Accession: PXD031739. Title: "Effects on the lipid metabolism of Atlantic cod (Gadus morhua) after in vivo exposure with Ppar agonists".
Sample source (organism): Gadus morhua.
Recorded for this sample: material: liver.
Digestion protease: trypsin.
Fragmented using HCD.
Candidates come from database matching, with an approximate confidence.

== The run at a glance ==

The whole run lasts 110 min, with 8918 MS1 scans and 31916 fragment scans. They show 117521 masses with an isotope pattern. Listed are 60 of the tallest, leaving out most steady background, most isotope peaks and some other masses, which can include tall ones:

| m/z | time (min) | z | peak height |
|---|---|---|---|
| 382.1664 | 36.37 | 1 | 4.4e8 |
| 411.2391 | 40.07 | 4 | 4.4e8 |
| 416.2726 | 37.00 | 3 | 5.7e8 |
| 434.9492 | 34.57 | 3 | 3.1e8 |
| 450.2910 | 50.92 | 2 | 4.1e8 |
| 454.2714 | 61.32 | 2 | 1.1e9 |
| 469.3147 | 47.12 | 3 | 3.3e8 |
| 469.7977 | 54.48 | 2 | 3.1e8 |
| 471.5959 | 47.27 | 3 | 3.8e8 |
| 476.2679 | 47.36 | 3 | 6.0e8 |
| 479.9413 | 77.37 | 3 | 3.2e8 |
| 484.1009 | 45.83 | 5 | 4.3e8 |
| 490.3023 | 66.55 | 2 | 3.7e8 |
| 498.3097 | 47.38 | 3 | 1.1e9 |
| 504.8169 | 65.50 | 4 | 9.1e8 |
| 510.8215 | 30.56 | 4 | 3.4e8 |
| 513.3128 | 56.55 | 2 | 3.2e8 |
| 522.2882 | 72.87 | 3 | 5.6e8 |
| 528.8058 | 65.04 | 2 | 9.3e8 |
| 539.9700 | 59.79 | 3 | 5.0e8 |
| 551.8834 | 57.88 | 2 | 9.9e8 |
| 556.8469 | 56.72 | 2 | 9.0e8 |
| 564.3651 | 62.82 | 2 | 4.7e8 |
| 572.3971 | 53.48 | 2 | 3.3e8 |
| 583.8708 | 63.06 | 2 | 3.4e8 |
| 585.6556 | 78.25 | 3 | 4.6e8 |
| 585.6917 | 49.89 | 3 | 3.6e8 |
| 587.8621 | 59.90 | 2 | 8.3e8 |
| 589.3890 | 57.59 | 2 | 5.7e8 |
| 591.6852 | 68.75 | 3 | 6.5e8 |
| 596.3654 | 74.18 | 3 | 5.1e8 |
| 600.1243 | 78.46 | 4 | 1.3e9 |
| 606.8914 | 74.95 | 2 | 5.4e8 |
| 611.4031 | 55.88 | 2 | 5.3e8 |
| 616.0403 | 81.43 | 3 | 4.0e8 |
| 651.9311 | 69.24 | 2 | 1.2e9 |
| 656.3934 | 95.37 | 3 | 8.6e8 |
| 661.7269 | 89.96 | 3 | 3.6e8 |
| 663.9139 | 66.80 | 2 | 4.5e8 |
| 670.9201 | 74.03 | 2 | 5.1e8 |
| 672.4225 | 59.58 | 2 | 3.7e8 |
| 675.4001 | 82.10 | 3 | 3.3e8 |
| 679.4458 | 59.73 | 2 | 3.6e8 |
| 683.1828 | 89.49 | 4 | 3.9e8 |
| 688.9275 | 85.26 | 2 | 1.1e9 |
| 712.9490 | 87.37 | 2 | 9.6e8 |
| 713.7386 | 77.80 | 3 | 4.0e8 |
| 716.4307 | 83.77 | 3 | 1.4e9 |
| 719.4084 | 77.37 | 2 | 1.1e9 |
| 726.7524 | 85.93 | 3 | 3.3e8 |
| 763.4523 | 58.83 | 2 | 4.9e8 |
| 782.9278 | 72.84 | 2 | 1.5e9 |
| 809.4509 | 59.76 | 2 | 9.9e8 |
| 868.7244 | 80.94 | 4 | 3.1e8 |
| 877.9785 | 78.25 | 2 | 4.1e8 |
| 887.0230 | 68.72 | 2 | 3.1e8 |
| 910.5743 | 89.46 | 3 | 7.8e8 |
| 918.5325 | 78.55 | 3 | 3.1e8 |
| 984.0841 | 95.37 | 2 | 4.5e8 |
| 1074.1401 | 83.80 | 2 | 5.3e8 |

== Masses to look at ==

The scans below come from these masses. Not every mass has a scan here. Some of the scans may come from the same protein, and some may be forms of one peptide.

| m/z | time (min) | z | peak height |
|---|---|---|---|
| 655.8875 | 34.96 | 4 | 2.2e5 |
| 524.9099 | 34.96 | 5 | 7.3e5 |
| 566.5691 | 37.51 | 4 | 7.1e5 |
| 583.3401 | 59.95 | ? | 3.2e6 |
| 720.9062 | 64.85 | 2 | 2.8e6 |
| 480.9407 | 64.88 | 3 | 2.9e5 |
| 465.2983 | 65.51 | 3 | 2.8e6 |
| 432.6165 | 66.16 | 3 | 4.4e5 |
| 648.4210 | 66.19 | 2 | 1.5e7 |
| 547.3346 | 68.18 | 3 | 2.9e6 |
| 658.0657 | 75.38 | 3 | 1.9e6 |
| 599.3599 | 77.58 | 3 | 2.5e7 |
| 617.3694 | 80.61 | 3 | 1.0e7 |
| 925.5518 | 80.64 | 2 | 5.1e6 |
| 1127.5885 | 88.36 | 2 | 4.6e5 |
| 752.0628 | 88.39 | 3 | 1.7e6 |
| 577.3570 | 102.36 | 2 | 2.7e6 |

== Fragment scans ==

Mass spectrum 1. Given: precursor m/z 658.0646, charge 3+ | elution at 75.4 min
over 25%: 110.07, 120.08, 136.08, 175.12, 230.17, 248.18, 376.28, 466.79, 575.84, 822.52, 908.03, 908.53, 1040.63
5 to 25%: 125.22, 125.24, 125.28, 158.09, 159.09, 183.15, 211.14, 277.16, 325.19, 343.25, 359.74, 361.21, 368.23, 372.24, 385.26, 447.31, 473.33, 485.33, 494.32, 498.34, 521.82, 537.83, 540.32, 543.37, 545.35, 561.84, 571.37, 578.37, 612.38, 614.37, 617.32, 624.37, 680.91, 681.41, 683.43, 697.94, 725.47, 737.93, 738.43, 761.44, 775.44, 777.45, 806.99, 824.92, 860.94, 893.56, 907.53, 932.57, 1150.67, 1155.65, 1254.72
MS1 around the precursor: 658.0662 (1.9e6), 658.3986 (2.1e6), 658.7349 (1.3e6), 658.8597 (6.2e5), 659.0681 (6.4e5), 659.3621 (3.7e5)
Assignment: [+229.1629]-MK[+229.1629]VDFAPLNIPLR (99%)
Matched peaks:
466.79 → b4²⁺
230.17 → whole tag
120.08 → imm F
822.52 → y7
1040.63 → y9
575.84 → b6²⁺
175.12 → y1
738.43 → b9²⁺ isotope
737.93 → b9²⁺
368.23 → y3-NH3
540.32 → b5²⁺
325.19 → int PLN
385.26 → y3
893.56 → y8
612.38 → y5
1155.65 → y10
359.74 → b2²⁺
725.47 → y6
680.91 → b8²⁺
1254.72 → y11
932.57 → b4
1150.67 → b6
624.37 → b7²⁺
158.09 → y1-NH3
498.34 → y4
361.21 → b1

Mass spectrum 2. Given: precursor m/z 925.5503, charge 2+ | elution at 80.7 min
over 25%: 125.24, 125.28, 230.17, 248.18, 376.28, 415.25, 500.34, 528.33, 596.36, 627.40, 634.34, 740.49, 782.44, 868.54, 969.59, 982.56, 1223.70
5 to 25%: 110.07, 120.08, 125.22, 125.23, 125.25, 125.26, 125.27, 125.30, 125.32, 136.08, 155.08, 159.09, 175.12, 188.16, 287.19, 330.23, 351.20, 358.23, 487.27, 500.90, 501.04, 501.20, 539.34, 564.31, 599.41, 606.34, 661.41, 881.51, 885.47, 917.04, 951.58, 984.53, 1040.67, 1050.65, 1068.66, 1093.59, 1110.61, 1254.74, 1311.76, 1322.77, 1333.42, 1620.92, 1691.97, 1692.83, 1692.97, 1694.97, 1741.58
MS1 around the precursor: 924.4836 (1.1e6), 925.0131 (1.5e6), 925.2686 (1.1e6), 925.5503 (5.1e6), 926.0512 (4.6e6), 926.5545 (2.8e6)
Assignment: [+229.1629]-GAGLVLQTVWGYK[+229.1629] (99%)
Matched peaks:
230.17 → whole tag
627.40 → b5
528.33 → b4
782.44 → y4
596.36 → y3
376.28 → y1
868.54 → b7
740.49 → b6
969.59 → b8
415.25 → b3
500.34 → a4
982.56 → y6
1223.70 → y8
1068.66 → b9
539.34 → y2
881.51 → y5
358.23 → b2
1110.61 → y7
599.41 → a5
287.19 → b1
951.58 → b8-H2O
1050.65 → b9-H2O
330.23 → a2
1322.77 → y9
1093.59 → y7-NH3
159.09 → imm W
917.04 → prec-NH3²⁺
136.08 → imm Y
1311.76 → b11
1254.74 → b10
1040.67 → a9

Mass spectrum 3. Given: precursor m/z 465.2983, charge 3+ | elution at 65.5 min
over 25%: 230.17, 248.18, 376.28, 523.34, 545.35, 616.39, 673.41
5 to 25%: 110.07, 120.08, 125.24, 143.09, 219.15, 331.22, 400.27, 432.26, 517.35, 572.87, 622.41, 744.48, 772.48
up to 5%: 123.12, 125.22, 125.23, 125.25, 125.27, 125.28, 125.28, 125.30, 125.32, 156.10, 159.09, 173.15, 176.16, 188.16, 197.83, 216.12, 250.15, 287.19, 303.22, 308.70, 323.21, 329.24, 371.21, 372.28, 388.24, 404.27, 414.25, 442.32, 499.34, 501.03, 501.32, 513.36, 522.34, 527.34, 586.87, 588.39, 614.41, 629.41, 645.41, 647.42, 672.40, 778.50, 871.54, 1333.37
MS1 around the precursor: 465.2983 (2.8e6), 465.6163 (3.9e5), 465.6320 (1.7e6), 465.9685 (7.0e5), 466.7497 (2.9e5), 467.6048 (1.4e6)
Assignment: [+229.1629]-TTIAGVVFK[+229.1629] (99%)
Matched peaks:
673.41 → b5
523.34 → y2
376.28 → y1
545.35 → b3
616.39 → b4
230.17 → whole tag
772.48 → b6
120.08 → imm F
622.41 → y3
432.26 → b2
744.48 → a6
517.35 → a3
331.22 → b1
645.41 → a5
414.25 → b2-H2O
404.27 → a2
588.39 → a4
303.22 → a1
778.50 → y5
527.34 → b3-H2O
871.54 → b7

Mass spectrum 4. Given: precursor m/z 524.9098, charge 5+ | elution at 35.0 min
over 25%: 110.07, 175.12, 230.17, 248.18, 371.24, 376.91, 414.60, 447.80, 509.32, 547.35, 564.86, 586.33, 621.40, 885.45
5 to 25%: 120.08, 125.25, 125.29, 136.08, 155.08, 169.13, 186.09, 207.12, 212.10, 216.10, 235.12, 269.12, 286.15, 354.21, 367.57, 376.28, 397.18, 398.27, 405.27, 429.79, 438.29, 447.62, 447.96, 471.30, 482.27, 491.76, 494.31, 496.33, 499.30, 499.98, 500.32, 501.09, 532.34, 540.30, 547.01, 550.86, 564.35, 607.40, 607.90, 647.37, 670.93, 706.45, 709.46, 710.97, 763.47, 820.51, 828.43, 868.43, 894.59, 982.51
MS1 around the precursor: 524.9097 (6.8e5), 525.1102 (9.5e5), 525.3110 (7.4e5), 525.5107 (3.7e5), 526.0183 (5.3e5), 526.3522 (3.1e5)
Assignment: [+229.1629]-K[+229.1629]HAVPHLVANLPGGGQSQPVR (99%)
Matched peaks:
564.86 → b6²⁺
371.24 → y3
447.80 → b4²⁺
586.33 → y5
509.32 → b10³⁺
376.91 → b6³⁺
110.07 → imm H
414.60 → b7³⁺
175.12 → y1
621.40 → b7²⁺
885.45 → y9
230.17 → whole tag
547.35 → b11³⁺ isotope
447.96 → b8³⁺ isotope
447.62 → b8³⁺
471.30 → b9³⁺
547.01 → b11³⁺
763.47 → b10²⁺
894.59 → b4
207.12 → int PH-CO
212.10 → int PGG
670.93 → b8²⁺
354.21 → y3-NH3
499.30 → y4
155.08 → int PG
398.27 → b3²⁺
868.43 → y9-NH3
706.45 → b9²⁺
269.12 → int PGGG
482.27 → y4-NH3
186.09 → int AN
496.33 → b5²⁺
216.10 → int QS
828.43 → y8
982.51 → y10
397.18 → int PGGGQ
235.12 → int PH
491.76 → y10²⁺

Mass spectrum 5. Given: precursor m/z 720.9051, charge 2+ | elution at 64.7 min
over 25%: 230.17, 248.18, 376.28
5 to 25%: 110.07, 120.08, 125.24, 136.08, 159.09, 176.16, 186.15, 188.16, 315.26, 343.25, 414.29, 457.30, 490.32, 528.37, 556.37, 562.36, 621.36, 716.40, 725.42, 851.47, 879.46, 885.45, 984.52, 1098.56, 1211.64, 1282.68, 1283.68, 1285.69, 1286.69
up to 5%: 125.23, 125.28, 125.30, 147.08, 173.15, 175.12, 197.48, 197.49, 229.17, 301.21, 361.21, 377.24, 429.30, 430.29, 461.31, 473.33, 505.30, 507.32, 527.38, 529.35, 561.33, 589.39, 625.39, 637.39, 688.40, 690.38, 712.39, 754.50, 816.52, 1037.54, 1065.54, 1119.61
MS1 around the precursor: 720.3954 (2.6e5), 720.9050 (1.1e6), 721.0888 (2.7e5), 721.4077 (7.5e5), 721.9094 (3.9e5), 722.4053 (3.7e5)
Assignment: [+229.1629]-INVC[+57.0215]YWK[+229.1629] (99%)
Matched peaks:
230.17 → whole tag
376.28 → y1
457.30 → b2
315.26 → a1
562.36 → y2
1098.56 → y6
343.25 → b1
885.45 → y4
716.40 → b4
879.46 → b5
725.42 → y3
556.37 → b3
528.37 → a3
136.08 → imm Y
984.52 → y5
851.47 → a5
159.09 → imm W
1065.54 → b6
688.40 → a4
1037.54 → a6
712.39 → prec-NH3²⁺
429.30 → a2

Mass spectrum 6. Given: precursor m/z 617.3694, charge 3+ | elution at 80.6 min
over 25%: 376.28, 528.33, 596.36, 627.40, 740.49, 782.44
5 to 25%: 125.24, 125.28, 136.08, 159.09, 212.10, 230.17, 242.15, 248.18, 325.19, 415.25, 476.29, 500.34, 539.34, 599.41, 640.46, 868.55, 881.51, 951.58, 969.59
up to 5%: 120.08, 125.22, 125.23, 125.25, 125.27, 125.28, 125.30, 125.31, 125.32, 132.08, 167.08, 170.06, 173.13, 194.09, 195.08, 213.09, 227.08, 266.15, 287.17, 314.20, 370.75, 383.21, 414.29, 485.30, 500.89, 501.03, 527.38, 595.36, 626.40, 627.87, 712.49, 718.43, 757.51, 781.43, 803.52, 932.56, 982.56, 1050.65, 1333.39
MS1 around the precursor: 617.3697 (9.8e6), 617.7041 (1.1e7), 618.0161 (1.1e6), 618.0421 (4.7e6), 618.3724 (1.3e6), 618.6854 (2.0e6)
Same neutral mass as scan 2, at another charge and at about the same time. Recurring here: that scan's b7, b8, y1, y2, y3, y4, y5 and y6.
Assignment: [+229.1629]-GAGLVLQTVWGYK[+229.1629] (99%)
Matched peaks:
627.40 → b5
596.36 → y3
782.44 → y4
528.33 → b4
740.49 → b6
376.28 → y1
539.34 → y2
159.09 → imm W
230.17 → whole tag
951.58 → b8-H2O
500.34 → a4
868.55 → b7
599.41 → a5
136.08 → imm Y
415.25 → b3
242.15 → int LQ
881.51 → y5
969.59 → b8
982.56 → y6
383.21 → y4-NH3²⁺
718.43 → y10²⁺
1050.65 → b9-H2O
712.49 → a6

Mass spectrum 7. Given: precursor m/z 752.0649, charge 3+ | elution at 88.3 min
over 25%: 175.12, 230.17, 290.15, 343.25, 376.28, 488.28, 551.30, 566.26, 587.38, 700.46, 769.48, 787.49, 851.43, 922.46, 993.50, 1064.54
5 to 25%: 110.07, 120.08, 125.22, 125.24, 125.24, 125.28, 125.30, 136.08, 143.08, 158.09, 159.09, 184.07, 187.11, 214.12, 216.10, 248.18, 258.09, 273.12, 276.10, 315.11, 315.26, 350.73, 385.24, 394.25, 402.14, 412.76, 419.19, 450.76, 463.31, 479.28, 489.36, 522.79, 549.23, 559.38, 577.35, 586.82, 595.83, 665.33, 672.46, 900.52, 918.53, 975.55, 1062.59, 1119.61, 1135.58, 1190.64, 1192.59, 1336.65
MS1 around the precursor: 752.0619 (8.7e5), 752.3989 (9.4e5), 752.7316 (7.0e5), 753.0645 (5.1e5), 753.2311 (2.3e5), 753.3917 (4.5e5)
Assignment: [+229.1629]-LPFLSMGSGAAAAVSVFEDR (99%)
Matched peaks:
787.49 → b5
700.46 → b4
175.12 → y1
587.38 → b3
343.25 → b1
769.48 → b5-H2O
993.50 → y9
922.46 → y8
851.43 → y7
230.17 → whole tag
1064.54 → y10
290.15 → y2
566.26 → y4
120.08 → imm F
918.53 → b6
665.33 → y5
273.12 → y2-NH3
315.26 → a1
975.55 → b7
143.08 → int AA
549.23 → y4-NH3
672.46 → a4
1119.61 → b9
258.09 → int SMG-H2O
214.12 → int AAA
900.52 → b6-H2O
1336.65 → y14
276.10 → int SMG
158.09 → y1-NH3
1192.59 → y12
419.19 → y3
559.38 → a3
1062.59 → b8
216.10 → int SGA
1190.64 → b10
1135.58 → y11
187.11 → int VS

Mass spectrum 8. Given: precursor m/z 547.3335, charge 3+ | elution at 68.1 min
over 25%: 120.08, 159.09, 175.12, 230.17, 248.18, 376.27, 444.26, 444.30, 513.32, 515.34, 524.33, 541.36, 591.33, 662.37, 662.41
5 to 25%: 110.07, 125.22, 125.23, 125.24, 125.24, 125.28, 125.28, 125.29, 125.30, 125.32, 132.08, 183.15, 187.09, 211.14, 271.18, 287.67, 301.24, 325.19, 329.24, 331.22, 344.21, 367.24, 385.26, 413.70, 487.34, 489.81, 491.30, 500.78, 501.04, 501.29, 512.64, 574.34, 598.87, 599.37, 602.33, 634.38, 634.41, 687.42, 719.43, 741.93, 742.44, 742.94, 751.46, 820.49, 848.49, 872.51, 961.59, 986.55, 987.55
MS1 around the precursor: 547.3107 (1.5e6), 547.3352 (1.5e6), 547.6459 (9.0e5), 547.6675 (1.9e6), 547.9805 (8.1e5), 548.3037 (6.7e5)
Assignment: [+229.1629]-VDFAPLNIPLRR (99%)
Matched peaks:
662.37 → b4
230.17 → whole tag
120.08 → imm F
591.33 → b3
175.12 → y1
444.26 → b2
541.36 → y4
444.30 → y3
524.33 → y4-NH3
325.19 → int PLN
331.22 → y2
987.55 → b7 isotope
271.18 → y4²⁺
986.55 → b7
599.37 → y10²⁺ isotope
634.38 → a4
598.87 → y10²⁺
872.51 → b6
367.24 → int PLR
751.46 → y6-NH3
301.24 → a1
961.59 → y8-NH3
489.81 → y8²⁺
329.24 → b1
820.49 → prec²⁺

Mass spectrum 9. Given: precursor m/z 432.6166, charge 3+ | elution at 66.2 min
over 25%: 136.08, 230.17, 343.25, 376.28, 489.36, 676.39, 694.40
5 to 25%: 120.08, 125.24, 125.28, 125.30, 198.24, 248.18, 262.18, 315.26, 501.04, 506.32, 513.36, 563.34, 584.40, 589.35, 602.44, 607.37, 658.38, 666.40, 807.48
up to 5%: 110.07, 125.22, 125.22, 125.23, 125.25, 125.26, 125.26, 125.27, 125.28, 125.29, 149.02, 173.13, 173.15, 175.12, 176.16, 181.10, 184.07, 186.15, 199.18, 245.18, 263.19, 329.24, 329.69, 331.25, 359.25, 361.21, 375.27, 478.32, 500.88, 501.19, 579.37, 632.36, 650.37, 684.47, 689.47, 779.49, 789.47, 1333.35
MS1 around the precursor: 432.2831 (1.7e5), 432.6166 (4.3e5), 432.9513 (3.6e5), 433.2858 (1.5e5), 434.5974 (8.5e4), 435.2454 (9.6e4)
Assignment: [+229.1629]-IYTSLLK[+229.1629] (98%)
Matched peaks:
376.28 → y1
489.36 → y2
230.17 → whole tag
694.40 → b4
343.25 → b1
676.39 → b4-H2O
136.08 → imm Y
506.32 → b2
607.37 → b3
589.35 → b3-H2O
315.26 → a1
666.40 → a4
602.44 → y3
807.48 → b5
789.47 → b5-H2O
478.32 → a2
779.49 → a5
579.37 → a3
689.47 → y4
359.25 → y1-NH3
245.18 → y2²⁺

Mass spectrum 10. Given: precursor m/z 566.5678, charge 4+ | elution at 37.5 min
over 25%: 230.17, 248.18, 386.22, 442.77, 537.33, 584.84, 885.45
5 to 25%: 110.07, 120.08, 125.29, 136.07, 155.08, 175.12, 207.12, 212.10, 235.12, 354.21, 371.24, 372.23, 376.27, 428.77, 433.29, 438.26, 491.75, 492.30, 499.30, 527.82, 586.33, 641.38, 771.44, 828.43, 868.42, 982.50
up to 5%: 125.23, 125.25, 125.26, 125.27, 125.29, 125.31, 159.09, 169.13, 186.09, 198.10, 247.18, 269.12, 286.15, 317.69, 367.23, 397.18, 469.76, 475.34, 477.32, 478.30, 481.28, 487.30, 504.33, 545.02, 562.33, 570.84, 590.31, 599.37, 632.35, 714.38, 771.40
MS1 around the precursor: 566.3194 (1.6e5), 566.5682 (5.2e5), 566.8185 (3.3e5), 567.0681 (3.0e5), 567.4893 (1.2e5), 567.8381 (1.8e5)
Relative to scan 4, this peptide measures about 357.27 Da lighter. Shared peaks include that scan's y1, y3, y4, y5, y8, y9, y10 and y10²⁺. Shifted by that mass, divided by the ion's charge: scan 4's b4 to 537.33 (b3 here), b5²⁺ to 317.69 (b4²⁺ here), b6²⁺ to 386.22 (b5²⁺ here), b7²⁺ to 442.77 (b6²⁺ here), b8²⁺ to 492.30 (b7²⁺ here).
Assignment: [+229.1629]-HAVPHLVANLPGGGQSQPVR (90%)
Matched peaks:
386.22 → b5²⁺
537.33 → b3
442.77 → b6²⁺
885.45 → y9
584.84 → b9²⁺
230.17 → whole tag
110.07 → imm H
371.24 → y3
492.30 → b7²⁺
586.33 → y5
527.82 → b8²⁺
175.12 → y1
982.50 → y10
207.12 → int PH-CO
641.38 → b10²⁺
491.75 → y10²⁺
828.43 → y8
354.21 → y3-NH3
771.44 → b5
438.26 → b2
155.08 → int PG
235.12 → int PH
212.10 → int PGG
499.30 → y4
868.42 → y9-NH3
714.38 → y6
632.35 → int PHLVAN
397.18 → int PGGGQ
367.23 → b1
771.40 → y7
269.12 → int PGGG
186.09 → int AN
481.28 → y4-H2O
317.69 → b4²⁺

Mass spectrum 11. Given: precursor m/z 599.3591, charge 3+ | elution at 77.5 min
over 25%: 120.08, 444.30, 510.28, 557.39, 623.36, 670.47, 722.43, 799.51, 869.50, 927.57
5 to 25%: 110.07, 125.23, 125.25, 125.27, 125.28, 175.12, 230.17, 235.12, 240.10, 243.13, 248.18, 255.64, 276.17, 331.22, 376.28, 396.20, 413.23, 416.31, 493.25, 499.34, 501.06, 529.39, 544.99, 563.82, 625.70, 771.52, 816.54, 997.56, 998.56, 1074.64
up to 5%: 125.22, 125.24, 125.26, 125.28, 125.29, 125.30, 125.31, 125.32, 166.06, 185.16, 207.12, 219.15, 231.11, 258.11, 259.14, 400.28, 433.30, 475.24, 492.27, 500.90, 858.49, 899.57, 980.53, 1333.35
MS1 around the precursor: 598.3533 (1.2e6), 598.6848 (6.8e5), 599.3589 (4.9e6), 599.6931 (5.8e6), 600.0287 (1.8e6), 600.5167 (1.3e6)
Assignment: [+229.1629]-TLLLEQFVLPHTR (99%)
Matched peaks:
557.39 → b3
510.28 → y4
670.47 → b4
120.08 → imm F
444.30 → b2
799.51 → b5
623.36 → y5
722.43 → y6
927.57 → b6
869.50 → y7
235.12 → int PH
230.17 → whole tag
110.07 → imm H
493.25 → y4-NH3
175.12 → y1
331.22 → b1
240.10 → int EQ-H2O
413.23 → y3
255.64 → y4²⁺
243.13 → int LE
276.17 → y2
529.39 → a3
1074.64 → b7
998.56 → y8 isotope
997.56 → y8
396.20 → y3-NH3
771.52 → a5
416.31 → a2
980.53 → y8-NH3
899.57 → a6
258.11 → int EQ
259.14 → y2-NH3
492.27 → y4-H2O
207.12 → y3²⁺

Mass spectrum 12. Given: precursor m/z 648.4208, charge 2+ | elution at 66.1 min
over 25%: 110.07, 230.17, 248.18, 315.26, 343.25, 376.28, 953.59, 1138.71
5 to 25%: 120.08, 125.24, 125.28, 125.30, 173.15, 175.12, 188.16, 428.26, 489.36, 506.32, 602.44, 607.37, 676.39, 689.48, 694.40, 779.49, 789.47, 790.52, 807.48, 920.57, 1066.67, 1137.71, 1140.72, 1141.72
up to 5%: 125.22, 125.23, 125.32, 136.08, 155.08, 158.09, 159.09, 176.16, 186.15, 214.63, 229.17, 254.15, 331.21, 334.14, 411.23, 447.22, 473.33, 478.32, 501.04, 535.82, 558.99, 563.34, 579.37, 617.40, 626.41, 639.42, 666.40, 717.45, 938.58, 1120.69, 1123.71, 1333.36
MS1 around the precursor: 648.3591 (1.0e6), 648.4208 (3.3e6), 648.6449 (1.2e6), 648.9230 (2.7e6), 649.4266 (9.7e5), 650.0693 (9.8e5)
Same neutral mass as scan 9, in a different charge state and at about the same time. Recurring here: scan 9's b2, b3, b4, b5, y1, y2, y3 and y4.
Assignment: [+229.1629]-IYTSLLK[+229.1629] (99%)
Matched peaks:
230.17 → whole tag
376.28 → y1
343.25 → b1
953.59 → y6
315.26 → a1
489.36 → y2
790.52 → y5
807.48 → b5
506.32 → b2
694.40 → b4
689.48 → y4
920.57 → b6
607.37 → b3
602.44 → y3
789.47 → b5-H2O
676.39 → b4-H2O
779.49 → a5
136.08 → imm Y
478.32 → a2
639.42 → prec-H2O²⁺
666.40 → a4
579.37 → a3

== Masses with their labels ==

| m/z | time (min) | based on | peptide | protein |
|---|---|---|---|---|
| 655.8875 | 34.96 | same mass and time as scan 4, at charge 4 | [+229.1629]-K[+229.1629]HAVPHLVANLPGGGQSQPVR | ctnnd1 |
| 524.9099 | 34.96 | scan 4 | [+229.1629]-K[+229.1629]HAVPHLVANLPGGGQSQPVR | ctnnd1 |
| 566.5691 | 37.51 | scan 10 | [+229.1629]-HAVPHLVANLPGGGQSQPVR | ctnnd1 |
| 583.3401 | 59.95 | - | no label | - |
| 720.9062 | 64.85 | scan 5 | [+229.1629]-INVC[+57.0215]YWK[+229.1629] | PIPOX |
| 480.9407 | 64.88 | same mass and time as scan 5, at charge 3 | [+229.1629]-INVC[+57.0215]YWK[+229.1629] | PIPOX |
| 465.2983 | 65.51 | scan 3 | [+229.1629]-TTIAGVVFK[+229.1629] | psmb10 |
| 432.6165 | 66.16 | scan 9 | [+229.1629]-IYTSLLK[+229.1629] | ctnnd1 |
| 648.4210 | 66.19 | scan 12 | [+229.1629]-IYTSLLK[+229.1629] | ctnnd1 |
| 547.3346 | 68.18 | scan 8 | [+229.1629]-VDFAPLNIPLRR | mogat3a |
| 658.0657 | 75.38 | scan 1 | [+229.1629]-MK[+229.1629]VDFAPLNIPLR | mogat3a |
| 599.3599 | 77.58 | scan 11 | [+229.1629]-TLLLEQFVLPHTR | PIPOX |
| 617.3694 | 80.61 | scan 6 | [+229.1629]-GAGLVLQTVWGYK[+229.1629] | ctnnd1 |
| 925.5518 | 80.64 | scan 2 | [+229.1629]-GAGLVLQTVWGYK[+229.1629] | ctnnd1 |
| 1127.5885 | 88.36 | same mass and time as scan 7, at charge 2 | [+229.1629]-LPFLSMGSGAAAAVSVFEDR | psmb10 |
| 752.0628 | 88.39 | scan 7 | [+229.1629]-LPFLSMGSGAAAAVSVFEDR | psmb10 |
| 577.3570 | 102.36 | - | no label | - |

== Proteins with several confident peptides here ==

- Scans 1 and 8: 2 peptides of Acyltransferase (mogat3a, A0A8C4Z0Q7). These scans cover residues 1-14 of its 335 residues.
- Scans 2, 4, 6, 9, 10 and 12: 4 peptides of Catenin (cadherin-associated protein), delta 1 (ctnnd1, A0A8C5BYQ7). These scans cover residues 666-672, 748-768 and 821-833 of its 958 residues.
- Scans 3 and 7: 2 peptides of Proteasome subunit beta (psmb10, A0A8C5AXR2). These scans cover residues 46-54 and 167-186 of its 271 residues.
- Scans 5 and 11: 2 peptides of Pipecolic acid oxidase (PIPOX, A0A8C4ZAR6). These scans cover residues 32-44 and 223-229 of its 388 residues.